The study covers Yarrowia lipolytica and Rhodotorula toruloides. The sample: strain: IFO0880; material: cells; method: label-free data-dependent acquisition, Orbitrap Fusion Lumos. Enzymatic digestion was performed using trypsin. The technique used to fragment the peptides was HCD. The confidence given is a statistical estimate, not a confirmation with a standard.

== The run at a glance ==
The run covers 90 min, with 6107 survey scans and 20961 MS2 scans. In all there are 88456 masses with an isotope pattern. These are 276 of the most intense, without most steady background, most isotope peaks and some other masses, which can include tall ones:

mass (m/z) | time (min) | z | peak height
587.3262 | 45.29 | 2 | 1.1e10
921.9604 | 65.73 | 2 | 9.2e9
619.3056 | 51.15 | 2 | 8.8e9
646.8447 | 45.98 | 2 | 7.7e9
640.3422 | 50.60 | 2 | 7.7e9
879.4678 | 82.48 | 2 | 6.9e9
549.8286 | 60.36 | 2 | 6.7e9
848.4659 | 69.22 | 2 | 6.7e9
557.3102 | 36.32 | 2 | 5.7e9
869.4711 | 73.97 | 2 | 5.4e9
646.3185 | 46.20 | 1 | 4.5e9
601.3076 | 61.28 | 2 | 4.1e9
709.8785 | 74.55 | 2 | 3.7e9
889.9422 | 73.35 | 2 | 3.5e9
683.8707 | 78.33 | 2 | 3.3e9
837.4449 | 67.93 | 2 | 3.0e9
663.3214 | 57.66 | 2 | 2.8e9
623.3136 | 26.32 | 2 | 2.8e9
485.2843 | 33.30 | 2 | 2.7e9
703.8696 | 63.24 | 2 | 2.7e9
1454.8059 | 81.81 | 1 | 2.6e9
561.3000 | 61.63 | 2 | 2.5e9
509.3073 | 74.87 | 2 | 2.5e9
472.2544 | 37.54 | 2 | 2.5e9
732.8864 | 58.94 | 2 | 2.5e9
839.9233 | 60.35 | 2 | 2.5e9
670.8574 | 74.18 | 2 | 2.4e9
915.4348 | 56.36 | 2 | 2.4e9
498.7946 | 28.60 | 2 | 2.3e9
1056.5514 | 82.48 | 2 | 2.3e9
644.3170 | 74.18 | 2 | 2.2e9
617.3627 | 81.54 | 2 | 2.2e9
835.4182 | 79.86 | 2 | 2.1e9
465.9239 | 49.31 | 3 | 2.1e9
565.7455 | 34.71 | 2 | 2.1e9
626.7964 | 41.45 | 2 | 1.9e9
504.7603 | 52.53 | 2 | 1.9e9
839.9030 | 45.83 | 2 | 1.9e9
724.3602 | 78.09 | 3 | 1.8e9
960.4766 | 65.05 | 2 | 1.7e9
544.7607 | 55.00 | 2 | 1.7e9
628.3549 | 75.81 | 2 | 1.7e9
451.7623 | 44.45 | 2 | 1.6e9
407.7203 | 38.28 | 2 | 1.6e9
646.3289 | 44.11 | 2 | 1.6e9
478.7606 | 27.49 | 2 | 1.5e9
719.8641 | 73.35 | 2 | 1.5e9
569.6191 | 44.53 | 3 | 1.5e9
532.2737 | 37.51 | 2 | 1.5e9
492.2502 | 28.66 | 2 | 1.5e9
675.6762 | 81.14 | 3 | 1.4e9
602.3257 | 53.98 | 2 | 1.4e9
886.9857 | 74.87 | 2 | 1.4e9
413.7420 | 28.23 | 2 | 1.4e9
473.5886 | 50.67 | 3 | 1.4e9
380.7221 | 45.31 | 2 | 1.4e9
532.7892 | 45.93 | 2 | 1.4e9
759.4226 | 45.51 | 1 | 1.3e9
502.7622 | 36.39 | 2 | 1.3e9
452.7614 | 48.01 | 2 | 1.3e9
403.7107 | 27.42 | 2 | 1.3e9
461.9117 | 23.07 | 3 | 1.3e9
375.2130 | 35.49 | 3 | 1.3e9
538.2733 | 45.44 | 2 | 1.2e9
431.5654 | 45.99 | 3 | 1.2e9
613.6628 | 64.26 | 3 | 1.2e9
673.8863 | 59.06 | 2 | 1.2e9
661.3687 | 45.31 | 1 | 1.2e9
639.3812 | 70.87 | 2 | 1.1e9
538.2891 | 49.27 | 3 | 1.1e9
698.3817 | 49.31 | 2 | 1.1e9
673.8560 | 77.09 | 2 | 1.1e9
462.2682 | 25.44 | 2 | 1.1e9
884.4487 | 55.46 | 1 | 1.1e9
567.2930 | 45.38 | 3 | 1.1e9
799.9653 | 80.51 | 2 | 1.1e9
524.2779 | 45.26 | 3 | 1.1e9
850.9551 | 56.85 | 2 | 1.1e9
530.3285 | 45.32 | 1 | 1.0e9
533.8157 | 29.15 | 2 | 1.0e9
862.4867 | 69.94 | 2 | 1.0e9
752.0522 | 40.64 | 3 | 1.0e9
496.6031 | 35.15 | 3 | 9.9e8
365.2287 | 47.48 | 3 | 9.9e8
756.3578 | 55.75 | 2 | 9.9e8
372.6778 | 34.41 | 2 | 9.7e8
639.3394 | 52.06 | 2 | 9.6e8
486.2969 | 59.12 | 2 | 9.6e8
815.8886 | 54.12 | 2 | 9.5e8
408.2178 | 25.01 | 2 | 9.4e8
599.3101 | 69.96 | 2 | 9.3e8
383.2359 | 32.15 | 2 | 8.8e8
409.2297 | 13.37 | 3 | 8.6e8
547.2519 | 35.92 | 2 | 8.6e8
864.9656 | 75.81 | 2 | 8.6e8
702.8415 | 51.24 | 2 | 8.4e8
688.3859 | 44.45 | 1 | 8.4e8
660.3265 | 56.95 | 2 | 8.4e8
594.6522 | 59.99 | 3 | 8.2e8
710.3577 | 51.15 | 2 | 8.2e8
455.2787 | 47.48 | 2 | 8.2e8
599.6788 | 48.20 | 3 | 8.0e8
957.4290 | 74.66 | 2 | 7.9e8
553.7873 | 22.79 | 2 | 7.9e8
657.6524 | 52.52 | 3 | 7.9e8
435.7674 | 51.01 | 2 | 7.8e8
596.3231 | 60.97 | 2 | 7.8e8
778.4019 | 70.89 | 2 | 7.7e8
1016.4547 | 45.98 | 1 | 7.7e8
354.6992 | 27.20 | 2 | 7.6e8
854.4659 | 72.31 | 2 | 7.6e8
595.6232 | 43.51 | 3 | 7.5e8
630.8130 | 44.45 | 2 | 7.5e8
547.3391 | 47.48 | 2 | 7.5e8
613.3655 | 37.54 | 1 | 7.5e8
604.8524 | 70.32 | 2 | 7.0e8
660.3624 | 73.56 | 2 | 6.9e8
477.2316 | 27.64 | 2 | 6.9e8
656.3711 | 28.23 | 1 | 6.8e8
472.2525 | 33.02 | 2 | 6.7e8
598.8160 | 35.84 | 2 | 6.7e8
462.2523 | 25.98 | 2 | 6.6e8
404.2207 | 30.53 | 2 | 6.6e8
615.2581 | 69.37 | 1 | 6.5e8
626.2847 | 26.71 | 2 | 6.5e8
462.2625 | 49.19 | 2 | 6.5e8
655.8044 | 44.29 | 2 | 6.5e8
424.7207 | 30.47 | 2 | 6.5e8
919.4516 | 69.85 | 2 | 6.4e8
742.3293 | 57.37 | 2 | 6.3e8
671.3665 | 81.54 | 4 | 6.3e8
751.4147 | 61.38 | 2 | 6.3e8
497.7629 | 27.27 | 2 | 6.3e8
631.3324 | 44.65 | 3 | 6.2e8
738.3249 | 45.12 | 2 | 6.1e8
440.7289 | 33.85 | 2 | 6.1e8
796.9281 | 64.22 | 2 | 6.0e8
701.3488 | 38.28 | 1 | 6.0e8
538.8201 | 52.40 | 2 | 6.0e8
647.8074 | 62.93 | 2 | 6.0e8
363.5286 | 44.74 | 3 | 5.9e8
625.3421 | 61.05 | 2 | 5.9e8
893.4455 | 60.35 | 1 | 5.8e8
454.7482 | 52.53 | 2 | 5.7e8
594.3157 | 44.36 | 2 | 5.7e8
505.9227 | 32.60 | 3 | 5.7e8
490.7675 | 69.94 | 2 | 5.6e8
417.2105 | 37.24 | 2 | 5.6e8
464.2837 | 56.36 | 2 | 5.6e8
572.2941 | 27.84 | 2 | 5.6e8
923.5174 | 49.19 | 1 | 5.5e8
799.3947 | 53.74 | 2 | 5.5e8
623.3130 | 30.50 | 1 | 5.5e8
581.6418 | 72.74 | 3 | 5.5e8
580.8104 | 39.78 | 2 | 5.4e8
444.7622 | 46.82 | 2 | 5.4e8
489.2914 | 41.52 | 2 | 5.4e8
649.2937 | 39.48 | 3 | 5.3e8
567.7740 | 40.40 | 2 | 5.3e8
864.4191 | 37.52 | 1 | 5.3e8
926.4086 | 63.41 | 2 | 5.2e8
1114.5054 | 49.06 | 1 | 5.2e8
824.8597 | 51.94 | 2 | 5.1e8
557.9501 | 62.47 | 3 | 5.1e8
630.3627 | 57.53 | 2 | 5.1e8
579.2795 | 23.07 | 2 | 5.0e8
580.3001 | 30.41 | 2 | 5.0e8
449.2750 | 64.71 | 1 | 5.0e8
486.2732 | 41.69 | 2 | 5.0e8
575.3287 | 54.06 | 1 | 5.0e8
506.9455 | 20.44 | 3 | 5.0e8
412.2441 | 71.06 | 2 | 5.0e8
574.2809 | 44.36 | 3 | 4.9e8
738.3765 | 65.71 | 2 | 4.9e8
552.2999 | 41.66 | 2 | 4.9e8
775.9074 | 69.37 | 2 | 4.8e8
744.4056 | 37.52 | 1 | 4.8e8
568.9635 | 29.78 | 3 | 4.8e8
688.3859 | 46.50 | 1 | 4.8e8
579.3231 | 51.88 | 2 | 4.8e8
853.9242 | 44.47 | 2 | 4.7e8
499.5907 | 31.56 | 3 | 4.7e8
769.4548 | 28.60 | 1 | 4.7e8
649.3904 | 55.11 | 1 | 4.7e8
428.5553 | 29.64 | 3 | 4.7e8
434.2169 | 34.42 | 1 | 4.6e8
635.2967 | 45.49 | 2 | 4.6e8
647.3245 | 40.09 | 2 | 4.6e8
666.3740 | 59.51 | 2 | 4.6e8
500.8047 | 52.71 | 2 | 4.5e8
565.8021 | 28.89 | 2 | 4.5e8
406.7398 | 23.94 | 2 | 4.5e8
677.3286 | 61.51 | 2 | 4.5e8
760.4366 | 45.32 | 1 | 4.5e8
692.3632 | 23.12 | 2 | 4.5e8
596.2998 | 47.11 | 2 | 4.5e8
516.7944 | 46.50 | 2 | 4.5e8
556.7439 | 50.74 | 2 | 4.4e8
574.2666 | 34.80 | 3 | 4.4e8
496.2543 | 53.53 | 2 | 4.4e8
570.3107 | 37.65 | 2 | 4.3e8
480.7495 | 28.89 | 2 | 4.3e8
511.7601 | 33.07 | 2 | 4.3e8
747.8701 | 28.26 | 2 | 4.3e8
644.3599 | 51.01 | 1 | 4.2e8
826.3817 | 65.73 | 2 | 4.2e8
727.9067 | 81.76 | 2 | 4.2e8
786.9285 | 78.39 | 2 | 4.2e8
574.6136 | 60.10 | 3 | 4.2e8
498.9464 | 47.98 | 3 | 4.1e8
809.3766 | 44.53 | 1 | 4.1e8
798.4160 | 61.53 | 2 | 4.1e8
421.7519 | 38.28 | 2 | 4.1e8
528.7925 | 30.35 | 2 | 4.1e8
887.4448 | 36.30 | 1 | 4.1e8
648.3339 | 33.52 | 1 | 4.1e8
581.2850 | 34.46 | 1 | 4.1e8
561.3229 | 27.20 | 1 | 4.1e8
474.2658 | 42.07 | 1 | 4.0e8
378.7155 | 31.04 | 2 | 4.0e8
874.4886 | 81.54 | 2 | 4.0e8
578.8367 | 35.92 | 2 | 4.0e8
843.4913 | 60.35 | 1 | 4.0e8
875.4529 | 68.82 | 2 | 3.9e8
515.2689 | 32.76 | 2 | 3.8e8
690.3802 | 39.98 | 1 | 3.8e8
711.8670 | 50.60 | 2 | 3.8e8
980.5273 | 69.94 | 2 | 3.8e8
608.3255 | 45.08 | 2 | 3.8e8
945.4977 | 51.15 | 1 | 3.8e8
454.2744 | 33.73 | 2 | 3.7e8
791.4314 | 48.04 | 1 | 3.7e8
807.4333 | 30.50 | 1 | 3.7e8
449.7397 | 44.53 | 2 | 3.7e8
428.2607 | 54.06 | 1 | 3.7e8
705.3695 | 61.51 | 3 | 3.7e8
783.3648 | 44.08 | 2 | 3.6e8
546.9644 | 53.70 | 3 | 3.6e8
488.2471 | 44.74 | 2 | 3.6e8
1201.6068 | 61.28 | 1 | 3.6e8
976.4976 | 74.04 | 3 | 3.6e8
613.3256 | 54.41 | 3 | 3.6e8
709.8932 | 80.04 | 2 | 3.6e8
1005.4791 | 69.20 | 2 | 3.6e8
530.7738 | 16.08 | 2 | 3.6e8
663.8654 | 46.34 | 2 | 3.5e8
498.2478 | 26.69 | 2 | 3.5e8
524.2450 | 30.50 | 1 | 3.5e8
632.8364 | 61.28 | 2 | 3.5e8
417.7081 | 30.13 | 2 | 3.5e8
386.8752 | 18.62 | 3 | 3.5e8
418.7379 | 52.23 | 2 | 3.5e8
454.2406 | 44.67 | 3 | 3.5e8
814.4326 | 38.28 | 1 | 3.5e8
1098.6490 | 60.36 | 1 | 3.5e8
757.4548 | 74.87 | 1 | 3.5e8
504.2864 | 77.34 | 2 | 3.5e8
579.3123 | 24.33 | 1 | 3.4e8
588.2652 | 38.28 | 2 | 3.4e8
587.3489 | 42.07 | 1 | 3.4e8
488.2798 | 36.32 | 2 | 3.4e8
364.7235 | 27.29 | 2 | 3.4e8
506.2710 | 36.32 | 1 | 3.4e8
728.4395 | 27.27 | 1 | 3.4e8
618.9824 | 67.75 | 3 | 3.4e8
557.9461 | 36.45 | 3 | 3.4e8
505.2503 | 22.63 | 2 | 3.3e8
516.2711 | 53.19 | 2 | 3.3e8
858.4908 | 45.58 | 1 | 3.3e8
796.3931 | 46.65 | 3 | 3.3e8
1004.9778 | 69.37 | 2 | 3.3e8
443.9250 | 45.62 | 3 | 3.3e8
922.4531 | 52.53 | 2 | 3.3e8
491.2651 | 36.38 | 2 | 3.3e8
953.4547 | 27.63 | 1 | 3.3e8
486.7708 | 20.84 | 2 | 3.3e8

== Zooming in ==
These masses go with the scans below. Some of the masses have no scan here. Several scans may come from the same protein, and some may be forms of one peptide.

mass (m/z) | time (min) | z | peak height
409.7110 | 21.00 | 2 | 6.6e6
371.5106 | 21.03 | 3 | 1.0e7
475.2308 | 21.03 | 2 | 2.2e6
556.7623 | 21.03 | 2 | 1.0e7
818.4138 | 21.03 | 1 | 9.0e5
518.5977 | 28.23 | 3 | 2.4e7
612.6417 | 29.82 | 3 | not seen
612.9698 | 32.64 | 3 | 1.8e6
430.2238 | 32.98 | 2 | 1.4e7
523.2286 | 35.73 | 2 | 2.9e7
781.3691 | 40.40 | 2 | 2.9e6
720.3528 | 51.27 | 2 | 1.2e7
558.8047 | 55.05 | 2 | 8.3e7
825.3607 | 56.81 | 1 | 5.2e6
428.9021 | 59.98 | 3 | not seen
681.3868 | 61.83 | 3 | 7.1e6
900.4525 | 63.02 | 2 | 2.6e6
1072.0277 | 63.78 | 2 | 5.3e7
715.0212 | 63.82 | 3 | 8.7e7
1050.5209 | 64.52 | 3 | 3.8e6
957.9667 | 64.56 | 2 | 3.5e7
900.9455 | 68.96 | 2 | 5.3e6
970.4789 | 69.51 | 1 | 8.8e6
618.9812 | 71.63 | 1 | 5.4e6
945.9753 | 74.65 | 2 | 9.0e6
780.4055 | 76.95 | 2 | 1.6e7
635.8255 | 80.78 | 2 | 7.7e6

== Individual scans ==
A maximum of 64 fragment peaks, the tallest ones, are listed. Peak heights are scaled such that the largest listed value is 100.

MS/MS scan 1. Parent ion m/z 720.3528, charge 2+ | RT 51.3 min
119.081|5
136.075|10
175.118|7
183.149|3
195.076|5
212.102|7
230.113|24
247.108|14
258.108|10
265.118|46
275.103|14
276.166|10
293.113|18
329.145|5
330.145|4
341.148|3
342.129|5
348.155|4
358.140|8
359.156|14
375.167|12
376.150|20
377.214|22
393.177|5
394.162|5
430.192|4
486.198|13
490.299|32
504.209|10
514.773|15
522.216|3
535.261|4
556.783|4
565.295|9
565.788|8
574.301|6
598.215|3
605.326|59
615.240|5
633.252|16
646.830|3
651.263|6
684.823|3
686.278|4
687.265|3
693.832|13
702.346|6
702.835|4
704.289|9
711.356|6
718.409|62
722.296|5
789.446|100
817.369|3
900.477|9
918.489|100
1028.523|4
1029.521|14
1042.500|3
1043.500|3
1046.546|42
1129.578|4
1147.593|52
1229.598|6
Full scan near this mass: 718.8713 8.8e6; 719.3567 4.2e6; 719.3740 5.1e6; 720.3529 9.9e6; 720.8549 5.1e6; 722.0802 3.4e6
Assignments:
- y1, 175.118
- y2, 276.166
- y3, 377.214
- y4, 490.299
- y5, 605.326
- y6, 718.409
- y7, 789.446
- y8, 918.489
- y9, 1046.546
- y10, 1147.593
- y10²⁺, 574.301
- b2, 293.113
- b3, 394.162
- b4, 522.216
- b5, 651.263
- b6, 722.296
- y8-H2O, 900.477
- y9-NH3, 1029.521
- y9-H2O²⁺, 514.773
- y10-H2O, 1129.578
- y10-H2O²⁺, 565.295
- y10-NH3²⁺, 565.788
- y11-H2O²⁺, 646.830
- b2-H2O, 275.103
- b3-H2O, 376.150
- b4-H2O, 504.209
- b5-H2O, 633.252
- b6-H2O, 704.289
- b7-H2O, 817.369
- a2, 265.118
- precursor-H2O²⁺, 711.356
- internal TQ-H2O, 212.102
- internal TQ, 230.113
- internal QE, 258.108
- internal QEA, 329.145
- internal TQE-H2O, 341.148
- internal TQE, 359.156
- internal YTQ-H2O, 375.167
- internal YTQ, 393.177
- internal TQEA, 430.192
- imm(Y), 136.075
Peptide: EYTQEALDLTTR - 99%
Protein: Geranylgeranyl transferase type-2 subunit alpha (FGENESH: predicted gene_6.149, A0A0K3CJM8)

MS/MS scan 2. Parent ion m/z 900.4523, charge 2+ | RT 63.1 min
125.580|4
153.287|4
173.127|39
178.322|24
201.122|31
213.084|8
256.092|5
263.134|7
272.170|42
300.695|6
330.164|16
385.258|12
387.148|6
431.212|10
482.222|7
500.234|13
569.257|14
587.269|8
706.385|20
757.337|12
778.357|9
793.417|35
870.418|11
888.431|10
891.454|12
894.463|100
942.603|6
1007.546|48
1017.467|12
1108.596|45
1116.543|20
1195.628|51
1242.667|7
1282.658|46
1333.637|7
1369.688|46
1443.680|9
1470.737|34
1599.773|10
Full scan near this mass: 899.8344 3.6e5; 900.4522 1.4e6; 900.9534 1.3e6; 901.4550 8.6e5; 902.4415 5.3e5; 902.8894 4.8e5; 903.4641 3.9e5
Assignments:
- y2, 272.170
- y3, 385.258
- y6, 706.385
- y7, 793.417
- y8, 894.463
- y9, 1007.546
- y10, 1108.596
- y11, 1195.628
- y12, 1282.658
- y13, 1369.688
- y14, 1470.737
- y15, 1599.773
- b2, 201.122
- b3, 330.164
- b4, 431.212
- b5-H2O, 500.234
- b6-H2O, 587.269
- b9-H2O, 888.431
- a2, 173.127
Peptide: SIETSSSTITSSSFLPR - 99%
Protein: Uncharacterized protein (AAT19DRAFT_11822, A0A2S9ZVM2)

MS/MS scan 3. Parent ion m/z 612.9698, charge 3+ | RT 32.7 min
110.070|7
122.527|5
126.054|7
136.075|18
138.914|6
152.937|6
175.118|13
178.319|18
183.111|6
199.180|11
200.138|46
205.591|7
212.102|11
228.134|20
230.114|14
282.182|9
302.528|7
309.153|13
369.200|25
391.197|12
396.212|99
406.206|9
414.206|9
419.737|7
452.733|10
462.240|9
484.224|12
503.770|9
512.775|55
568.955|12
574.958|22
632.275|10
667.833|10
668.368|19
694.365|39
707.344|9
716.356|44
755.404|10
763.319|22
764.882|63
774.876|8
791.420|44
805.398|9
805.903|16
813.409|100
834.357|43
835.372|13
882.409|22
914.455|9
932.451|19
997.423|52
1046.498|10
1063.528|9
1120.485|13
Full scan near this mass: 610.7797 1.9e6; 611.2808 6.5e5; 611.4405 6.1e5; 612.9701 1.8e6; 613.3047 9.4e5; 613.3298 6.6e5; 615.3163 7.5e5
Assignments:
- y1, 175.118
- y3, 369.200
- y4, 484.224
- y6, 694.365
- y7, 791.420
- y7²⁺, 396.212
- y14²⁺, 667.833
- y15²⁺, 716.356
- y16²⁺, 764.882
- y17²⁺, 813.409
- y18³⁺, 574.958
- b3, 212.102
- b4, 309.153
- b5, 406.206
- b13, 1046.498
- y15-H2O²⁺, 707.344
- imm(H), 110.070
Peptide: GGPPPPPTGGSGSPPIN[+0.9840]GHR - 90%
Protein: FGENESH: predicted gene_6.66 protein (FGENESH: predicted gene_6.66, A0A0K3CEE3)

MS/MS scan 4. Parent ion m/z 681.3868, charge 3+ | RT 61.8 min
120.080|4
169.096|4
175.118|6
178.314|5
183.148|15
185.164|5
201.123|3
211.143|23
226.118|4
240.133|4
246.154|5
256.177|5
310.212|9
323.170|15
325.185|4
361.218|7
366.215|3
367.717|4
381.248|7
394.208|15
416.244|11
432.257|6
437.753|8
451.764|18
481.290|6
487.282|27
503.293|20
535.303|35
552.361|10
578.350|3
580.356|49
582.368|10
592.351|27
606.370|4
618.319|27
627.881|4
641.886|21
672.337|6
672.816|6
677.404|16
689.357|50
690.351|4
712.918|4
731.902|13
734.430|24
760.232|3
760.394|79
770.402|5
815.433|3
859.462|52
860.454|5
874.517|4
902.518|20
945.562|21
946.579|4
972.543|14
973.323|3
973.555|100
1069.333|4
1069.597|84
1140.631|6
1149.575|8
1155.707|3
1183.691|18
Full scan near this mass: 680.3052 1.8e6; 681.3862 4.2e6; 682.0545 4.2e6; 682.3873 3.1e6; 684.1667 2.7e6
Assignments:
- y1, 175.118
- y3, 361.218
- y4, 432.257
- y5, 503.293
- y6, 618.319
- y7, 689.357
- y8, 760.394
- y9, 859.462
- y10, 972.543
- y11, 1069.597
- y11²⁺, 535.303
- y12, 1140.631
- y16²⁺, 731.902
- b2, 256.177
- b4, 481.290
- b5, 580.356
- b6, 677.404
- b7, 734.430
- b7²⁺, 367.717
- b8²⁺, 416.244
- b9, 902.518
- b9²⁺, 451.764
- b10, 973.555
- b10²⁺, 487.282
- b12, 1183.691
- b12²⁺, 592.351
- b13²⁺, 641.886
- b15²⁺, 712.918
- b2-NH3²⁺, 120.080
- a5, 552.361
- a10, 945.562
- internal PA, 169.096
- internal PL-CO, 183.148
- internal PL, 211.143
- internal PQ, 226.118
- internal PAA, 240.133
- internal PLV, 310.212
- internal PGPA, 323.170
- internal VPQ, 325.185
- internal APLV, 381.248
- internal PGPAA, 394.208
Peptide: RVPQVPGPAAPLVAADAASVR - 99%
Protein: DUF974-domain-containing protein (FGENESH: predicted gene_4.192, A0A0K3CDD3)

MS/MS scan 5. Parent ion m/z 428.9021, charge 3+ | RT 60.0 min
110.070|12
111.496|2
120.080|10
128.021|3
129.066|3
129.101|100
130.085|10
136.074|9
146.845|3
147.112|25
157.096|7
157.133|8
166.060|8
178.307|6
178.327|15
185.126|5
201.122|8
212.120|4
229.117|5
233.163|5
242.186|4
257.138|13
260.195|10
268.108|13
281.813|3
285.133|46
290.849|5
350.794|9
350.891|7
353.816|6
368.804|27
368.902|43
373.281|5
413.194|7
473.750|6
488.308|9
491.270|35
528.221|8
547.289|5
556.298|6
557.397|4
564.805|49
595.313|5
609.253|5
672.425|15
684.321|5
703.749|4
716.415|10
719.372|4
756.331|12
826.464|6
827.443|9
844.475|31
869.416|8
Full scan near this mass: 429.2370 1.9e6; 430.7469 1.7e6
Assignments:
- y1, 147.112
- y2, 260.195
- y3, 373.281
- y4, 488.308
- y6, 716.415
- y7, 844.475
- y8²⁺, 491.270
- y9²⁺, 564.805
- b2, 157.096
- b6, 684.321
- y1-NH3, 130.085
- y2-H2O, 242.186
- y7-H2O, 826.464
- y7-NH3, 827.443
- y9-NH3²⁺, 556.298
- a2, 129.101
- internal DL-CO, 201.122
- internal DL, 229.117
- internal FH-CO, 257.138
- internal FH, 285.133
- internal FHQ, 413.194
- internal FHQD, 528.221
- imm(H), 110.070
- imm(F), 120.080
Peptide: GVFHQDLDILK - 99%
Protein: RHTO0S10e06150g1_1 (RHTO0S_10e06150g, A0A061B5F3)

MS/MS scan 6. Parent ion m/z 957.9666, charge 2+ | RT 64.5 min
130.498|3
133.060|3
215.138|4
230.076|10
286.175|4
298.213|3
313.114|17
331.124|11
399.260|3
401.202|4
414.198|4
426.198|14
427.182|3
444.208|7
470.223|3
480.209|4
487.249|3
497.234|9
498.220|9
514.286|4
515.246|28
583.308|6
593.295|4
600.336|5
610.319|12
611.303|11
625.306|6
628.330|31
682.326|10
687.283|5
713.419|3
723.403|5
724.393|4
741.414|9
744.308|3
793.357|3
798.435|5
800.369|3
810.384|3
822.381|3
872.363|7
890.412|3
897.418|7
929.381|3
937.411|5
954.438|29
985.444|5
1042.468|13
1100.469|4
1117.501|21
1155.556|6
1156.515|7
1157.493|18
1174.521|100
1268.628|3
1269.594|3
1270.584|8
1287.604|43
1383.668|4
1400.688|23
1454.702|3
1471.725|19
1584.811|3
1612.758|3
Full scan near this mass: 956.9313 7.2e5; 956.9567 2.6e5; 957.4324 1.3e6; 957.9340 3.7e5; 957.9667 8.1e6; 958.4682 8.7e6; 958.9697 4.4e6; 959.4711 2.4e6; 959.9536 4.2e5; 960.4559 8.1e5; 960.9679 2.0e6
Assignments:
- y1, 133.060
- y6, 625.306
- y7, 682.326
- y8, 810.384
- y9, 897.418
- y10, 954.438
- y11, 1117.501
- y12, 1174.521
- y13, 1287.604
- y14, 1400.688
- y15, 1471.725
- y16, 1584.811
- b2, 230.076
- b3, 331.124
- b4, 444.208
- b5, 515.246
- b6, 628.330
- b7, 741.414
- b8, 798.435
- b16, 1612.758
- y4-NH3, 414.198
- y8-NH3, 793.357
- y10-NH3, 937.411
- y11-NH3, 1100.469
- y12-H2O, 1156.515
- y12-NH3, 1157.493
- y13-H2O, 1269.594
- y13-NH3, 1270.584
- y14-NH3, 1383.668
- y15-NH3, 1454.702
- b3-H2O, 313.114
- b4-H2O, 426.198
- b4-NH3, 427.182
- b5-H2O, 497.234
- b5-NH3, 498.220
- b6-H2O, 610.319
- b6-NH3, 611.303
- b7-H2O, 723.403
- b7-NH3, 724.393
- a5, 487.249
- a6, 600.336
- a7, 713.419
- internal TL, 215.138
- internal TLA, 286.175
- internal LAL, 298.213
- internal TLAL, 399.260
- internal DTLA, 401.202
Peptide: NDTLALIGYGSQGHGQGLN - 99%
Protein: Ketol-acid reductoisomerase, mitochondrial (FGENESH: predicted gene_1.723, A0A0K3C8D1)

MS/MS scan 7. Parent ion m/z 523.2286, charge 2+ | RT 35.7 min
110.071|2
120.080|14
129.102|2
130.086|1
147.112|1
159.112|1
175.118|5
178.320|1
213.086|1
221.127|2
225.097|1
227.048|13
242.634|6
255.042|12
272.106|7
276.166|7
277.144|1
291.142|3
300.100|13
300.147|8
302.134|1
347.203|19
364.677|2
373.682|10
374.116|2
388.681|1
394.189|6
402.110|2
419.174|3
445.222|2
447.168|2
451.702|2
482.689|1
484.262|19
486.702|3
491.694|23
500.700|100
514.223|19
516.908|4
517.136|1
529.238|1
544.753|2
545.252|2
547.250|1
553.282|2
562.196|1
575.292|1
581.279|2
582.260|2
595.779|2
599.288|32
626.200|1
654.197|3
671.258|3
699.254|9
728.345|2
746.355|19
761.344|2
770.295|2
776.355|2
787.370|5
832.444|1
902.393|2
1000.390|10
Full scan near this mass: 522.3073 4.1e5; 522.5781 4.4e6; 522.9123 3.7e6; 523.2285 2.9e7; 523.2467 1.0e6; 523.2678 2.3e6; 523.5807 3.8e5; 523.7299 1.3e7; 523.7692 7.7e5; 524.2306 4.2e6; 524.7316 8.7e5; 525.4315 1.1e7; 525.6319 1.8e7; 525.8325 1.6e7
Assignments:
- y1, 175.118
- y2, 276.166
- y3, 347.203
- y4, 484.262
- y4²⁺, 242.634
- y5, 599.288
- y5²⁺, 300.147
- y6, 746.355
- y6²⁺, 373.682
- b2, 300.100
- b3, 447.168
- b4, 562.196
- b5, 699.254
- b6, 770.295
- y5-H2O, 581.279
- y5-NH3, 582.260
- y5-H2O²⁺, 291.142
- y6-H2O, 728.345
- y6-H2O²⁺, 364.677
- a2, 272.106
- a3, 419.174
- a5, 671.258
- precursor-H2O²⁺, 514.223
- imm(H), 110.071
- imm(F), 120.080
Peptide: C[+125.0477]AFDHATR - 99%
Protein: Complex III subunit 7 (AAT19DRAFT_15681, A0A2T0A7X4)

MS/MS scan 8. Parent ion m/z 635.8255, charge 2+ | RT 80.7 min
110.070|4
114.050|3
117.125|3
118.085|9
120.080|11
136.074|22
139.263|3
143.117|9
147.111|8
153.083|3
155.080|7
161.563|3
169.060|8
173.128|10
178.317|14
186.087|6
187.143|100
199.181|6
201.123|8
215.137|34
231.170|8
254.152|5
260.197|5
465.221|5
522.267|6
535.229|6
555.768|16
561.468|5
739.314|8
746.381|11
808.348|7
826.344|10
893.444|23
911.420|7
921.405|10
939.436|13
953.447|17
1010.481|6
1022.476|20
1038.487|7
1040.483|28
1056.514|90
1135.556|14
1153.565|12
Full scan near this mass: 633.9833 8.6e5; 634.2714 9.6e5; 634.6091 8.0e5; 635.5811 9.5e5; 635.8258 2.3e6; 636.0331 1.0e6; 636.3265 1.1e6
Assignments:
- y1, 118.085
- y2, 231.170
- y7, 746.381
- y8, 893.444
- y9, 1056.514
- b2, 215.137
- b8, 953.447
- b9, 1040.483
- b10, 1153.565
- b9-H2O, 1022.476
- b10-H2O, 1135.556
- a2, 187.143
- internal SL-CO, 173.128
- internal SL, 201.123
- internal YFSH, 535.229
- imm(H), 110.070
- imm(F), 120.080
- imm(Y), 136.074
Peptide: TLYFSHGFSLV - 99%
Protein: Ketol-acid reductoisomerase, mitochondrial (FGENESH: predicted gene_1.723, A0A0K3C8D1)

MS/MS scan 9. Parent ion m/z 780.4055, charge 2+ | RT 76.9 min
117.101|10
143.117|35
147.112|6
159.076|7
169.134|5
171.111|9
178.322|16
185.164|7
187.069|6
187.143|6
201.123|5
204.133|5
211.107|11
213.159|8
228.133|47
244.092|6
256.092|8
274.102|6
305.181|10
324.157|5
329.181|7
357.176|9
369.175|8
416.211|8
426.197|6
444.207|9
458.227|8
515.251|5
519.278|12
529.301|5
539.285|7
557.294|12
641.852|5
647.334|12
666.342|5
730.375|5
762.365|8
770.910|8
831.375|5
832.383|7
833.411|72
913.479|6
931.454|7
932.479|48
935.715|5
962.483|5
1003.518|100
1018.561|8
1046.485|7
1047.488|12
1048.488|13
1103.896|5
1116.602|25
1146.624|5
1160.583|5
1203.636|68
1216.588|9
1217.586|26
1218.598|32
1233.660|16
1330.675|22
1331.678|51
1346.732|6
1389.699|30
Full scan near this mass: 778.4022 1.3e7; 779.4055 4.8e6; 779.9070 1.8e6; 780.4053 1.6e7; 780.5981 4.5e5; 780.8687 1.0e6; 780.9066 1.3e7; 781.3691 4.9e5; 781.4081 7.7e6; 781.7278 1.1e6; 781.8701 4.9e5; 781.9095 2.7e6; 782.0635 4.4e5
Assignments:
- y1, 147.112
- y2, 204.133
- y3, 305.181
- y5, 519.278
- y6, 647.334
- y7, 833.411
- y8, 932.479
- y9, 1003.518
- y10, 1116.602
- y11, 1203.636
- y13, 1389.699
- b2, 171.111
- b4, 357.176
- b5, 444.207
- b6, 557.294
- b9, 913.479
- y8-NH3²⁺, 458.227
- b5-H2O, 426.197
- b6-H2O, 539.285
- a2, 143.117
- a4, 329.181
- a5, 416.211
- internal AS, 159.076
- internal N[+0.9840]A, 187.069
- internal SI, 201.123
- internal QD, 244.092
- internal N[+0.9840]AS-H2O, 256.092
- internal N[+0.9840]AS, 274.102
Peptide: GIN[+0.9840]ASIAVWQDVTGK - 98%
Protein: Ketol-acid reductoisomerase, mitochondrial (FGENESH: predicted gene_1.723, A0A0K3C8D1)

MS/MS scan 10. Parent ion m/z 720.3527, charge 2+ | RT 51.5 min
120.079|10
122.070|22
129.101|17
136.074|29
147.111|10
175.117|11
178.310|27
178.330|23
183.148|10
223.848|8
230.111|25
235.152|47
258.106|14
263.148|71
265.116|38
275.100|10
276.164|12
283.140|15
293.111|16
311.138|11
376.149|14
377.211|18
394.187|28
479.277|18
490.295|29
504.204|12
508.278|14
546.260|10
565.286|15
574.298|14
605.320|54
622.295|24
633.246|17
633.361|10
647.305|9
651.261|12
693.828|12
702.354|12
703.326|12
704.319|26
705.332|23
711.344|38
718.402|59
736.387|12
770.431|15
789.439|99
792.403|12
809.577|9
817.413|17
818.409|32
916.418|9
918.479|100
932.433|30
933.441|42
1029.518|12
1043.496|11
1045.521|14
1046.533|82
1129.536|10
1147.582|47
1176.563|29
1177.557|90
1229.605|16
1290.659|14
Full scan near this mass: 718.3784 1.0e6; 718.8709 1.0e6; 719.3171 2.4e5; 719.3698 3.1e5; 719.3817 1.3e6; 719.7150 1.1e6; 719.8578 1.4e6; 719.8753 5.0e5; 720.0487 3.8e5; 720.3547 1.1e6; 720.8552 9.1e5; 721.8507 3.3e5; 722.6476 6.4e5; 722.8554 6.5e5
The same precursor as scan 1 and at about the same time. Shared peaks include that scan's y4, y5, y6, y7, y8, y9, y10 and y10²⁺.
Assignments:
- y1, 175.117
- y2, 276.164
- y3, 377.211
- y4, 490.295
- y5, 605.320
- y6, 718.402
- y7, 789.439
- y8, 918.479
- y9, 1046.533
- y10, 1147.582
- y10²⁺, 574.298
- b2, 293.111
- b5, 651.261
- y9-NH3, 1029.518
- y10-H2O²⁺, 565.286
- b2-H2O, 275.100
- b3-H2O, 376.149
- b4-H2O, 504.204
- b5-H2O, 633.246
- a2, 265.116
- precursor-H2O²⁺, 711.344
- internal TQ, 230.111
- internal QE, 258.106
- imm(Y), 136.074
Peptide: EYTQEALDLTTR - 99%
Protein: Geranylgeranyl transferase type-2 subunit alpha (FGENESH: predicted gene_6.149, A0A0K3CJM8)

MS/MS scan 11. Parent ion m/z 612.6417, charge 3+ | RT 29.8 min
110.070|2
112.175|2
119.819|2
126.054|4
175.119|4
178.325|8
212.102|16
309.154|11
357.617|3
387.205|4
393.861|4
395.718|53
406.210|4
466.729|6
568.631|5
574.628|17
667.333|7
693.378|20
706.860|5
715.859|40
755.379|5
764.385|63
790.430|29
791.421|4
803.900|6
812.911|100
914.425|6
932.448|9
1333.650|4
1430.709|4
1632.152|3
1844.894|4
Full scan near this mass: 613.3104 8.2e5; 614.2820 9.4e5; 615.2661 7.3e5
Relative to scan 3, this peptide measures about 0.98 Da lighter. Shared peaks include scan 3's b3, b4, b5 and y1. Moved by the same mass, divided by the ion's charge: that scan's y6 to 693.378, y7 to 790.430, y7²⁺ to 395.718, y14²⁺ to 667.333, y15²⁺ to 715.859.
Assignments:
- y1, 175.119
- y6, 693.378
- y7, 790.430
- y7²⁺, 395.718
- y14, 1333.650
- y14²⁺, 667.333
- y15, 1430.709
- y15²⁺, 715.859
- y16²⁺, 764.385
- y17²⁺, 812.911
- y18³⁺, 574.628
- b3, 212.102
- b4, 309.154
- b5, 406.210
- y7-NH3²⁺, 387.205
- y15-H2O²⁺, 706.860
- y16-H2O²⁺, 755.379
- y17-H2O²⁺, 803.900
- imm(H), 110.070
Peptide: GGPPPPPTGGSGSPPINGHR - 90%
Protein: FGENESH: predicted gene_6.66 protein (FGENESH: predicted gene_6.66, A0A0K3CEE3)

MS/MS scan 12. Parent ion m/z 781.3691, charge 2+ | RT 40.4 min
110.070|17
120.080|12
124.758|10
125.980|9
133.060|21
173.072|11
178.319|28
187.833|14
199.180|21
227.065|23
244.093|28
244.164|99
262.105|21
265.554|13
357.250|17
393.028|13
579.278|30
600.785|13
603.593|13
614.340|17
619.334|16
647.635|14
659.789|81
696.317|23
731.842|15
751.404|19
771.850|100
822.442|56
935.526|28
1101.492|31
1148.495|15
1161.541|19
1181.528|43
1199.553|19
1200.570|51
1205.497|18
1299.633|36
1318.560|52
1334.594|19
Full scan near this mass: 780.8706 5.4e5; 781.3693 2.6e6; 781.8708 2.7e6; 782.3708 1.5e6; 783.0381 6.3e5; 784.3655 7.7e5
Assignments:
- y2, 244.164
- y3, 357.250
- y5, 614.340
- y6, 751.404
- y7, 822.442
- y8, 935.526
- y10²⁺, 579.278
- y12²⁺, 696.317
- y13²⁺, 731.842
- b11, 1205.497
- b12, 1318.560
- b12²⁺, 659.789
- imm(H), 110.070
Peptide: VASM[+15.9949]C[+47.9847]AIAHQELPK - 85%
Protein: Complex III subunit 7 (AAT19DRAFT_15681, A0A2T0A7X4)

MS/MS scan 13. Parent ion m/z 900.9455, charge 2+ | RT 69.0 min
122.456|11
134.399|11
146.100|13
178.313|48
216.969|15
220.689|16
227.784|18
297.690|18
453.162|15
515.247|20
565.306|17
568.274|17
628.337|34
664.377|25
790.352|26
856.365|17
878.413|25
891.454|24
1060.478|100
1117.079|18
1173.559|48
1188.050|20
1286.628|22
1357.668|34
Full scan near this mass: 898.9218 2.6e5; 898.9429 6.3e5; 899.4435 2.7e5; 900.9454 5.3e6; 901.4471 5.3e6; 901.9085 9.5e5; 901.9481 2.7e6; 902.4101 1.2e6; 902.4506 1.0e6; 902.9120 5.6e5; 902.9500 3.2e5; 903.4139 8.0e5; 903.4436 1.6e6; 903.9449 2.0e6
Against scan 6, the neutral mass is about 114.04 Da lighter. Recurring here: that scan's b5 and b6. Moved by the same mass: that scan's y7 to 568.274 (y6 here), y12 to 1060.478 (y11 here), y13 to 1173.559 (y12 here), y14 to 1286.628 (y13 here), y15 to 1357.668 (y14 here).
Assignments:
- y6, 568.274
- y11, 1060.478
- y12, 1173.559
- y13, 1286.628
- y14, 1357.668
- b5, 515.247
- b6, 628.337
Peptide: NDTLALIGYGSQGHGQGL - 90%
Protein: Ketol-acid reductoisomerase, mitochondrial (FGENESH: predicted gene_1.723, A0A0K3C8D1)

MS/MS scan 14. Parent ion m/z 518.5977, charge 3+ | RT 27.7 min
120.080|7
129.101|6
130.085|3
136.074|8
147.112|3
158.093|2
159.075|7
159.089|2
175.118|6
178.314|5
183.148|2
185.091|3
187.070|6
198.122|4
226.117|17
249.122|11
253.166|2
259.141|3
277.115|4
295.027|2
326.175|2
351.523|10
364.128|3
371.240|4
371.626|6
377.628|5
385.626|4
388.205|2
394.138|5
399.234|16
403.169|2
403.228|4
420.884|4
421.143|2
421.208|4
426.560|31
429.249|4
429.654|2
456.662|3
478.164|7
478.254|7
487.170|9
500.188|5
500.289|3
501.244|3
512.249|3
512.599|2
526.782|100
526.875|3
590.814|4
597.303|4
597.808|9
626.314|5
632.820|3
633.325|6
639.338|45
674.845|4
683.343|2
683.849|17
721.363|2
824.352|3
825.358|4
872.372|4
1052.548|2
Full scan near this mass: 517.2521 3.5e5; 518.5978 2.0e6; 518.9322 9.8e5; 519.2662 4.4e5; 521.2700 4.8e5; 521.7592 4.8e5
Assignments:
- y1, 175.118
- y9²⁺, 478.254
- y10, 1052.548
- y10²⁺, 526.782
- y11²⁺, 590.814
- y12²⁺, 639.338
- y12³⁺, 426.560
- b2, 277.115
- y1-NH3, 158.093
- y8-NH3²⁺, 421.208
- a2, 249.122
- precursor-H2O³⁺, 512.599
- internal PQ-CO, 198.122
- internal PQ, 226.117
- imm(F), 120.080
Peptide: FEPQPPNTAGSRPR - 90%
Protein: FGENESH: predicted gene_6.66 protein (FGENESH: predicted gene_6.66, A0A0K3CEE3)

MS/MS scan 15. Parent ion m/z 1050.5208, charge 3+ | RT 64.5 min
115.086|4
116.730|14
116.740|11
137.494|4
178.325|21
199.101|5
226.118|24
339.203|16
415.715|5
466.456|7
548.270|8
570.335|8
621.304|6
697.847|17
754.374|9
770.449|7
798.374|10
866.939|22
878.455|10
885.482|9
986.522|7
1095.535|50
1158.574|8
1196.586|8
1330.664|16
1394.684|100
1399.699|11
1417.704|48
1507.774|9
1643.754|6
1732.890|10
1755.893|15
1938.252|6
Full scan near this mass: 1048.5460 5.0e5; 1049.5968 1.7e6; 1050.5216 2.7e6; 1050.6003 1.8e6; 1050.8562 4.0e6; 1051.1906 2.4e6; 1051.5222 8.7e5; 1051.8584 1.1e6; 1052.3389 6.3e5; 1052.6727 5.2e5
Assignments:
- y8, 798.374
- y11, 1095.535
- y11²⁺, 548.270
- y12, 1196.586
- y14, 1394.684
- y14²⁺, 697.847
- y15, 1507.774
- y15²⁺, 754.374
- y17, 1732.890
- y17²⁺, 866.939
- b5, 570.335
- b7, 770.449
- b8, 885.482
- b11, 1158.574
- b13, 1330.664
- b14, 1417.704
- b17, 1755.893
- b17²⁺, 878.455
- b12-H2O²⁺, 621.304
- b14-H2O, 1399.699
- internal PQ, 226.118
- internal PQL, 339.203
Peptide: RNSVISLDSADTASPQLPTTPSLSSSSTSSR - 90%
Protein: BY PROTMAP: gi|472585702|gb|EMS23253.1| mitogen-activated protein kinase kinase 1 [Rhodosporidium toruloides NP11] gi|647400611|emb|CDR46244.1| RHTO0S12e01992g1_1 [Rhodosporidium toruloides] (FGENESH: predicted gene_14.184, A0A0K3CP79)

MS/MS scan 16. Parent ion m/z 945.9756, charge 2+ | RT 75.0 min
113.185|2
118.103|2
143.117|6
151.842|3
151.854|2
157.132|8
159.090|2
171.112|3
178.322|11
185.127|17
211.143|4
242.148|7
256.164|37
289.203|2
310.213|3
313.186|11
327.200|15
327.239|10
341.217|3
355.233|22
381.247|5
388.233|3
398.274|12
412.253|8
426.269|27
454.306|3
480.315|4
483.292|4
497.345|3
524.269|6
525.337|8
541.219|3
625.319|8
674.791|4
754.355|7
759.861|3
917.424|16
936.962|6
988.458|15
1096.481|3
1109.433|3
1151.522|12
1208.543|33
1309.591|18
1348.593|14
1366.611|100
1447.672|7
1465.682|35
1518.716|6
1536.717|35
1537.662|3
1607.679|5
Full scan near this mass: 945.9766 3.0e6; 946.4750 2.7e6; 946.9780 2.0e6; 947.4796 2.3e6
Assignments:
- y4, 524.269
- y5, 625.319
- y6, 754.355
- y7, 917.424
- y8, 988.458
- y9, 1151.522
- y10, 1208.543
- y11, 1309.591
- y12, 1366.611
- y13, 1465.682
- y14, 1536.717
- b2, 185.127
- b3, 256.164
- b4, 355.233
- b5, 426.269
- b6, 525.337
- y12-H2O, 1348.593
- y13-H2O, 1447.672
- y14-H2O, 1518.716
- y14-H2O²⁺, 759.861
- a2, 157.132
- a4, 327.239
- a5, 398.274
- a6, 497.345
- precursor-H2O²⁺, 936.962
- internal AV-CO, 143.117
- internal AV, 171.112
- internal AVA, 242.148
- internal VAVG, 327.200
- internal AVAV, 341.217
Peptide: ALAVAVGTGYAYETTFEK - 99%
Protein: Ketol-acid reductoisomerase, mitochondrial (FGENESH: predicted gene_1.723, A0A0K3C8D1)

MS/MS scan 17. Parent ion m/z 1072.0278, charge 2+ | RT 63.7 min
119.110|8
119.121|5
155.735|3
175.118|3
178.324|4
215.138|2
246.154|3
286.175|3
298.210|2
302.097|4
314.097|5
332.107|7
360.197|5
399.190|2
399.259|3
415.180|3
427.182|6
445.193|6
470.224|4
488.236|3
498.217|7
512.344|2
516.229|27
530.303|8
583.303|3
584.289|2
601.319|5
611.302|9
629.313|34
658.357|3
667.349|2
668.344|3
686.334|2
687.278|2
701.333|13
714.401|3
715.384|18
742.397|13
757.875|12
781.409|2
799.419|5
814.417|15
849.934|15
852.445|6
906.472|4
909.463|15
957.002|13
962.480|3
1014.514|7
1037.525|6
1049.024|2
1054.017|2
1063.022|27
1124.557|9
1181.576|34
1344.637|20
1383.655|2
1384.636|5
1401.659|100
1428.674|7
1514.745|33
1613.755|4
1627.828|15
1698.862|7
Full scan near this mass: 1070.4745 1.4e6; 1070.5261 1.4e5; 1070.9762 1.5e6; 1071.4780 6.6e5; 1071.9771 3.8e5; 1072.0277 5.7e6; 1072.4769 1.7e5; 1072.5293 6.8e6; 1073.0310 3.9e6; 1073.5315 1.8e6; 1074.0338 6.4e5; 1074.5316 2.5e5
Assignments:
- y1, 175.118
- y2, 246.154
- y3, 360.197
- y5, 530.303
- y6, 658.357
- y7, 715.384
- y8, 852.445
- y9, 909.463
- y10, 1037.525
- y11, 1124.557
- y12, 1181.576
- y13, 1344.637
- y14, 1401.659
- y14²⁺, 701.333
- y15, 1514.745
- y15²⁺, 757.875
- y16, 1627.828
- y16²⁺, 814.417
- y17, 1698.862
- y17²⁺, 849.934
- y18²⁺, 906.472
- y19²⁺, 957.002
- y20²⁺, 1014.514
- b3, 332.107
- b4, 445.193
- b5, 516.229
- b6, 629.313
- b7, 742.397
- b8, 799.419
- b9, 962.480
- b14, 1428.674
- b16, 1613.755
- y14-H2O, 1383.655
- y14-NH3, 1384.636
- b3-H2O, 314.097
- b4-H2O, 427.182
- b5-H2O, 498.217
- b6-H2O, 611.302
- b8-H2O, 781.409
- a5, 488.236
- a6, 601.319
- a7, 714.401
- precursor-H2O²⁺, 1063.022
- internal TL, 215.138
- internal TLA, 286.175
- internal LAL, 298.210
- internal TLAL, 399.259
Peptide: N[+0.9840]DTLALIGYGSQGHGQGLNAR - 99%
Protein: Ketol-acid reductoisomerase, mitochondrial (FGENESH: predicted gene_1.723, A0A0K3C8D1)

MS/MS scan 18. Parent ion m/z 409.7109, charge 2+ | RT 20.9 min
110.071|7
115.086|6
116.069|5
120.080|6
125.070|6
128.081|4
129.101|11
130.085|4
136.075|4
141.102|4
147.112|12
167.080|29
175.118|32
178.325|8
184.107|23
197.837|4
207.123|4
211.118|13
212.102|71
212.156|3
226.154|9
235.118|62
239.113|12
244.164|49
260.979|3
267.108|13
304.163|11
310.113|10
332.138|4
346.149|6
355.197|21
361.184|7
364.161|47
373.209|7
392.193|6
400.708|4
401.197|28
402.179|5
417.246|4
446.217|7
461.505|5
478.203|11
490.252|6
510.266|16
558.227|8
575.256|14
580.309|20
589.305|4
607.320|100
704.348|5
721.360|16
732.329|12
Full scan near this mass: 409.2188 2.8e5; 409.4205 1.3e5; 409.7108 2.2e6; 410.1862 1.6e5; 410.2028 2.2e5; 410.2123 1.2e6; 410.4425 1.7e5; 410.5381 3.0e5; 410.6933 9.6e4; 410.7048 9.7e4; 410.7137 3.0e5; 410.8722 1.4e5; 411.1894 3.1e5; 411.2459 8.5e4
Assignments:
- y1, 147.112
- y2, 244.164
- y3, 373.209
- y4, 510.266
- y5, 607.320
- y5²⁺, 304.163
- y6, 721.360
- y6²⁺, 361.184
- b2, 212.102
- b4, 446.217
- b5, 575.256
- y1-H2O, 129.101
- y1-NH3, 130.085
- y2-H2O, 226.154
- y3-H2O, 355.197
- y5-H2O, 589.305
- b5-NH3, 558.227
- a2, 184.107
- precursor-H2O²⁺, 400.708
- precursor-NH3²⁺, 401.197
- internal PH-CO, 207.123
- internal PH, 235.118
- internal HE-CO, 239.113
- internal HE, 267.108
- internal PHE-H2O, 346.149
- internal PHE, 364.161
- internal NPHE, 478.203
- imm(H), 110.071
Peptide: PNPHEPK - 99%
Protein: FGENESH: predicted gene_6.66 protein (FGENESH: predicted gene_6.66, A0A0K3CEE3)

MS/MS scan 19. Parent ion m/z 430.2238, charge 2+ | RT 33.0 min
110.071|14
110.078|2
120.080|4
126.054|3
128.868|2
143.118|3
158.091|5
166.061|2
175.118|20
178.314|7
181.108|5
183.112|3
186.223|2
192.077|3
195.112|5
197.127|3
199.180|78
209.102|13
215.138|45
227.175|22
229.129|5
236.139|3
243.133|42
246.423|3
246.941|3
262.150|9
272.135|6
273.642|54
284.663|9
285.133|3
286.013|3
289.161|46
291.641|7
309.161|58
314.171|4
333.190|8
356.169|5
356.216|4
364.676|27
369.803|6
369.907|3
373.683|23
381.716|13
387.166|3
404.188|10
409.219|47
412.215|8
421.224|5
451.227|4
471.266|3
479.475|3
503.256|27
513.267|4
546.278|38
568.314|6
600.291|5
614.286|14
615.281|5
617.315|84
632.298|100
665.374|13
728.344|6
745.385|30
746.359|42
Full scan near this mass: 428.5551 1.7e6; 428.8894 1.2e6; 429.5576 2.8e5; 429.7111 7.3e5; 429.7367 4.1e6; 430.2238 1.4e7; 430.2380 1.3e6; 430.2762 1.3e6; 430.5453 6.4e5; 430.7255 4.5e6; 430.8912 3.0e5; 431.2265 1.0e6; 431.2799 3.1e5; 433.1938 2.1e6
Assignments:
- y1, 175.118
- y3, 409.219
- y4, 546.278
- y4²⁺, 273.642
- y5, 617.315
- y5²⁺, 309.161
- y6, 746.359
- y6²⁺, 373.683
- b2, 243.133
- b3, 314.171
- b4, 451.227
- b5, 614.286
- y1-NH3, 158.091
- y2-NH3, 229.129
- y5-NH3, 600.291
- y6-H2O, 728.344
- y6-H2O²⁺, 364.676
- a2, 215.138
- internal AH-CO, 181.108
- internal AH, 209.102
- imm(H), 110.071
Peptide: LEAHYAR - 40%
Probable second peptide in the scan: LLEVDNR (2+, m/z 429.74): b2 227.175, y2 289.161, b3 356.216, y3 404.188, y4 503.256, y5 632.298, y6 745.385

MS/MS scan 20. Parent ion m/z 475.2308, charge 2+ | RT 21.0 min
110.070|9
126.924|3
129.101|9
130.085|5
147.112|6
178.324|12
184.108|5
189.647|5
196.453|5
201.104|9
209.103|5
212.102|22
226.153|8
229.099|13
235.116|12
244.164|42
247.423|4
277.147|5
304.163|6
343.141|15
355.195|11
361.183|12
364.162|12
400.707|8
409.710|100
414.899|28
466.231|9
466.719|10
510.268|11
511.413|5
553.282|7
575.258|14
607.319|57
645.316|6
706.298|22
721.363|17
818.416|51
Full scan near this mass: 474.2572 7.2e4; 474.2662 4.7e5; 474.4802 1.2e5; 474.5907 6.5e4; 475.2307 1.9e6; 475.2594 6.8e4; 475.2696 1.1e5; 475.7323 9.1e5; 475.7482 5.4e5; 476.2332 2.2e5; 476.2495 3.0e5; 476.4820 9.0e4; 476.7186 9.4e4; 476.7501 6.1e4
Against scan 18, the neutral mass is about 131.04 Da heavier. The two peak together, so the shorter may have broken off the longer in the ion source. Shared peaks include scan 18's y1, y2, y4, y5, y5²⁺, y6 and y6²⁺. Moved by the same mass: scan 18's b2 to 343.141 (b3 here), b5 to 706.298 (b6 here).
Assignments:
- y1, 147.112
- y2, 244.164
- y4, 510.268
- y5, 607.319
- y5²⁺, 304.163
- y6, 721.363
- y6²⁺, 361.183
- y7, 818.416
- y7²⁺, 409.710
- b2, 229.099
- b3, 343.141
- b6, 706.298
- y1-H2O, 129.101
- y1-NH3, 130.085
- y2-H2O, 226.153
- y3-H2O, 355.195
- y7-H2O²⁺, 400.707
- a2, 201.104
- precursor-H2O²⁺, 466.231
- precursor-NH3²⁺, 466.719
- internal PN-CO, 184.108
- internal PN, 212.102
- internal PH, 235.116
- internal PHE, 364.162
- internal PNPHE, 575.258
- imm(H), 110.070
Peptide: MPNPHEPK - 99%
Protein: FGENESH: predicted gene_6.66 protein (FGENESH: predicted gene_6.66, A0A0K3CEE3)

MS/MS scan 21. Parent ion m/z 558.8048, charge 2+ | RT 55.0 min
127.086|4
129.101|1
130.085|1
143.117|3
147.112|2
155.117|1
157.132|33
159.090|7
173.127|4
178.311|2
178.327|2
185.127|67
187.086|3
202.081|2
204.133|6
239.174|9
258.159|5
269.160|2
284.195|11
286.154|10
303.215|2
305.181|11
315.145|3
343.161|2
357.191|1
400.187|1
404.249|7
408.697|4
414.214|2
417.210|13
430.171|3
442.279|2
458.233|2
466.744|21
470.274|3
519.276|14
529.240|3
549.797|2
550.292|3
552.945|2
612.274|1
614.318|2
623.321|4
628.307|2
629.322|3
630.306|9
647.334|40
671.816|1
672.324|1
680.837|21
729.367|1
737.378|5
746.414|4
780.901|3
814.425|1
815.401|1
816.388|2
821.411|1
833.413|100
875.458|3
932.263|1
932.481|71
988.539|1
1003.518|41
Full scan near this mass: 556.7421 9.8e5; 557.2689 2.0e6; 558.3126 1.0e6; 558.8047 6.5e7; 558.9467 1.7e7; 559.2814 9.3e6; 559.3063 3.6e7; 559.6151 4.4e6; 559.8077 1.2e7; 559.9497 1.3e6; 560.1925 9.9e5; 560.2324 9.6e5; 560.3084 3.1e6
Compared with scan 9, this peptide measures about 443.20 Da lighter. The peaks in common include scan 9's y1, y2, y3, y5, y6, y7, y8 and y9. Shifted by that mass: scan 9's b9 to 470.274 (b4 here).
Assignments:
- y1, 147.112
- y2, 204.133
- y3, 305.181
- y4, 404.249
- y5, 519.276
- y6, 647.334
- y7, 833.413
- y7²⁺, 417.210
- y8, 932.481
- y8²⁺, 466.744
- y9, 1003.518
- b2, 185.127
- b3, 284.195
- b4, 470.274
- y1-H2O, 129.101
- y1-NH3, 130.085
- y6-H2O, 629.322
- y6-NH3, 630.306
- y7-H2O, 815.401
- y7-NH3, 816.388
- y7-NH3²⁺, 408.697
- y8-NH3²⁺, 458.233
- a2, 157.132
- a4, 442.279
- precursor-H2O²⁺, 549.797
- precursor-NH3²⁺, 550.292
- internal VW-CO, 258.159
- internal VW, 286.154
- internal WQ, 315.145
- internal QDV, 343.161
- internal AVW, 357.191
- internal VWQ, 414.214
- internal WQD, 430.171
- internal VWQD, 529.240
- imm(W), 159.090
Peptide: IAVWQDVTGK - 99%
Protein: Ketol-acid reductoisomerase, mitochondrial (FGENESH: predicted gene_1.723, A0A0K3C8D1)

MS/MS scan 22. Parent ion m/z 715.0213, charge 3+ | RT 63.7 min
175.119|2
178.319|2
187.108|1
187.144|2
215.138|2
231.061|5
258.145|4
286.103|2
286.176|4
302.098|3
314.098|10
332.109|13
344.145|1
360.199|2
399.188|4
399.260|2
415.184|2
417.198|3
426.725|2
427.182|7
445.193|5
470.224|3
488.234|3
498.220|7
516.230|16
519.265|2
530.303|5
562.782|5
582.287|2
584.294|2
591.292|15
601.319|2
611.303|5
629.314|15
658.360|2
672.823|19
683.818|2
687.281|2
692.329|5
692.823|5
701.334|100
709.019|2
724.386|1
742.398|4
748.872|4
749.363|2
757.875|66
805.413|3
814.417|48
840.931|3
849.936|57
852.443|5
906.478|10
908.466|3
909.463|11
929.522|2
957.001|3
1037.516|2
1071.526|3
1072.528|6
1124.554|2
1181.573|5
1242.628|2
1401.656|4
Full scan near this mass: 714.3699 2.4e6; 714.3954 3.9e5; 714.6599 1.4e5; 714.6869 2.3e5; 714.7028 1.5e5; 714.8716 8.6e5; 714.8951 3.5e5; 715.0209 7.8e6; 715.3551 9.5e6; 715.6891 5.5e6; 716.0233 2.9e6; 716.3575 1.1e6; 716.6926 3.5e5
Same neutral mass as scan 17, in a different charge state and at about the same time. The peaks in common include scan 17's y12, y14, y14²⁺, y15²⁺, y16²⁺, y17²⁺, y18²⁺ and y19²⁺.
Assignments:
- y1, 175.119
- y3, 360.199
- y5, 530.303
- y6, 658.360
- y8, 852.443
- y8²⁺, 426.725
- y9, 909.463
- y10, 1037.516
- y10²⁺, 519.265
- y11, 1124.554
- y11²⁺, 562.782
- y12, 1181.573
- y12²⁺, 591.292
- y13²⁺, 672.823
- y14, 1401.656
- y14²⁺, 701.334
- y15²⁺, 757.875
- y16²⁺, 814.417
- y17²⁺, 849.936
- y18²⁺, 906.478
- y19²⁺, 957.001
- b2, 231.061
- b3, 332.109
- b4, 445.193
- b5, 516.230
- b6, 629.314
- b7, 742.398
- y12-H2O²⁺, 582.287
- y14-H2O²⁺, 692.329
- y14-NH3²⁺, 692.823
- y15-H2O²⁺, 748.872
- y15-NH3²⁺, 749.363
- y16-H2O²⁺, 805.413
- y17-H2O²⁺, 840.931
- b3-H2O, 314.098
- b4-H2O, 427.182
- b5-H2O, 498.220
- b6-H2O, 611.303
- b7-H2O, 724.386
- a4, 417.198
- a5, 488.234
- a6, 601.319
- precursor-H2O³⁺, 709.019
- internal TL-CO, 187.144
- internal TL, 215.138
- internal TLA, 286.176
- internal TLAL, 399.260
Peptide: N[+0.9840]DTLALIGYGSQGHGQGLNAR - 99%
Protein: Ketol-acid reductoisomerase, mitochondrial (FGENESH: predicted gene_1.723, A0A0K3C8D1)

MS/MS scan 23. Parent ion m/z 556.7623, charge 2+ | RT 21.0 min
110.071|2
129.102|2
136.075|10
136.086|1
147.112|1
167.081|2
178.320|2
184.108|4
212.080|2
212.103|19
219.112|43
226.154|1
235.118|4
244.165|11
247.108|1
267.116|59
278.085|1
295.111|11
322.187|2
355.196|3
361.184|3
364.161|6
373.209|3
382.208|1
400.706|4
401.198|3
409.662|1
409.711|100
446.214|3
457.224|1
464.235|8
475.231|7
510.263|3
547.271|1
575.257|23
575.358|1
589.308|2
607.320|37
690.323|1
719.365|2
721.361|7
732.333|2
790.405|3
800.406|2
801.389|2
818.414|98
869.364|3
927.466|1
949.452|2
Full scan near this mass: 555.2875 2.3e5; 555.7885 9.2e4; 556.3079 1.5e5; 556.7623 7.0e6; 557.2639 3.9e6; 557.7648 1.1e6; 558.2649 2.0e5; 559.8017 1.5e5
Compared with scan 20, the neutral mass is about 163.06 Da heavier. The two peak together, so the shorter may have broken off the longer in the ion source. Recurring here: scan 20's y1, y2, y4, y5, y6, y6²⁺, y7 and y7²⁺. Shifted by that mass: that scan's b6 to 869.364 (b7 here).
Assignments:
- y1, 147.112
- y2, 244.165
- y3, 373.209
- y4, 510.263
- y5, 607.320
- y6, 721.361
- y6²⁺, 361.184
- y7, 818.414
- y7²⁺, 409.711
- y8, 949.452
- y8²⁺, 475.231
- b2, 295.111
- b7, 869.364
- y1-H2O, 129.102
- y2-H2O, 226.154
- y3-H2O, 355.196
- y5-H2O, 589.308
- y7-H2O, 800.406
- y7-NH3, 801.389
- y7-H2O²⁺, 400.706
- y7-NH3²⁺, 401.198
- a2, 267.116
- internal PN-CO, 184.108
- internal PN, 212.103
- internal PH, 235.118
- internal PHE, 364.161
- internal PNPH, 446.214
- internal PNPHE, 575.257
- imm(H), 110.071
- imm(Y), 136.075
Peptide: YMPNPHEPK - 99%
Protein: FGENESH: predicted gene_6.66 protein (FGENESH: predicted gene_6.66, A0A0K3CEE3)

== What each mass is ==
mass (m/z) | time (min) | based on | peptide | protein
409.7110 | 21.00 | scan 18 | PNPHEPK | FGENESH: predicted gene_6.66 protein (A0A0K3CEE3)
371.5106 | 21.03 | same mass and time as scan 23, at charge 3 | YMPNPHEPK | FGENESH: predicted gene_6.66 protein (A0A0K3CEE3)
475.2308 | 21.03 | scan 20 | MPNPHEPK | FGENESH: predicted gene_6.66 protein (A0A0K3CEE3)
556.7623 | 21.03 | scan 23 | YMPNPHEPK | FGENESH: predicted gene_6.66 protein (A0A0K3CEE3)
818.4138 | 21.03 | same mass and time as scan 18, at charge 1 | PNPHEPK | FGENESH: predicted gene_6.66 protein (A0A0K3CEE3)
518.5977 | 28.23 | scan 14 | FEPQPPNTAGSRPR | FGENESH: predicted gene_6.66 protein (A0A0K3CEE3)
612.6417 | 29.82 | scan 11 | GGPPPPPTGGSGSPPINGHR | FGENESH: predicted gene_6.66 protein (A0A0K3CEE3)
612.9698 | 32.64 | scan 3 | GGPPPPPTGGSGSPPIN[+0.9840]GHR | FGENESH: predicted gene_6.66 protein (A0A0K3CEE3)
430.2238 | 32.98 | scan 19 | LEAHYAR (only a guess) | -
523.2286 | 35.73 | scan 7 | C[+125.0477]AFDHATR | Complex III subunit 7 (A0A2T0A7X4)
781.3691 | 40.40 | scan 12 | VASM[+15.9949]C[+47.9847]AIAHQELPK | Complex III subunit 7 (A0A2T0A7X4)
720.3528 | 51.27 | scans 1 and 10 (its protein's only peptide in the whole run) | EYTQEALDLTTR | Geranylgeranyl transferase type-2 subunit alpha (A0A0K3CJM8) (rests on one peptide)
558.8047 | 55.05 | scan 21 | IAVWQDVTGK | Ketol-acid reductoisomerase, mitochondrial (A0A0K3C8D1)
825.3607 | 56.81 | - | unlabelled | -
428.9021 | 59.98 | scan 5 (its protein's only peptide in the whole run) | GVFHQDLDILK | RHTO0S10e06150g1_1 (A0A061B5F3) (rests on one peptide)
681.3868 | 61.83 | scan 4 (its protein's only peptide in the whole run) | RVPQVPGPAAPLVAADAASVR | DUF974-domain-containing protein (A0A0K3CDD3) (rests on one peptide)
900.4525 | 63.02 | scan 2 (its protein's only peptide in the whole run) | SIETSSSTITSSSFLPR | Uncharacterized protein (A0A2S9ZVM2) (rests on one peptide)
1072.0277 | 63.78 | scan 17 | N[+0.9840]DTLALIGYGSQGHGQGLNAR | Ketol-acid reductoisomerase, mitochondrial (A0A0K3C8D1)
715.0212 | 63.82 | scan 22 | N[+0.9840]DTLALIGYGSQGHGQGLNAR | Ketol-acid reductoisomerase, mitochondrial (A0A0K3C8D1)
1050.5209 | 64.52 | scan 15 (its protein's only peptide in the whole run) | RNSVISLDSADTASPQLPTTPSLSSSSTSSR | BY PROTMAP: gi|472585702|gb|EMS23253.1| mitogen-activated protein kinase kinase 1 [Rhodosporidium toruloides NP11] gi|647400611|emb|CDR46244.1| RHTO0S12e01992g1_1 [Rhodosporidium toruloides] (A0A0K3CP79) (rests on one peptide)
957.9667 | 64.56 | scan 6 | NDTLALIGYGSQGHGQGLN | Ketol-acid reductoisomerase, mitochondrial (A0A0K3C8D1)
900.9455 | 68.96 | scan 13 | NDTLALIGYGSQGHGQGL | Ketol-acid reductoisomerase, mitochondrial (A0A0K3C8D1)
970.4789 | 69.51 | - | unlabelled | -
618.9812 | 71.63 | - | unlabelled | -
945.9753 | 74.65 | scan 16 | ALAVAVGTGYAYETTFEK | Ketol-acid reductoisomerase, mitochondrial (A0A0K3C8D1)
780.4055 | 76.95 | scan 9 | GIN[+0.9840]ASIAVWQDVTGK | Ketol-acid reductoisomerase, mitochondrial (A0A0K3C8D1)
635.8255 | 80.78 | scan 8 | TLYFSHGFSLV | Ketol-acid reductoisomerase, mitochondrial (A0A0K3C8D1)

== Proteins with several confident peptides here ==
- Scans 3, 11, 14, 18, 20 and 23: 5 peptides of FGENESH: predicted gene_6.66 protein (FGENESH: predicted gene_6.66, A0A0K3CEE3). These scans cover residues 167-175 and 501-534 of its 1054 residues.
- Scans 6, 8, 9, 13, 16, 17, 21 and 22: 7 peptides of Ketol-acid reductoisomerase, mitochondrial (FGENESH: predicted gene_1.723, A0A0K3C8D1). These scans cover residues 73-93, 162-172, 208-222 and 229-246 of its 393 residues.
- Scans 7 and 12: 2 peptides of Complex III subunit 7 (AAT19DRAFT_15681, A0A2T0A7X4). These scans cover residues 74-87 and 115-122 of its 123 residues.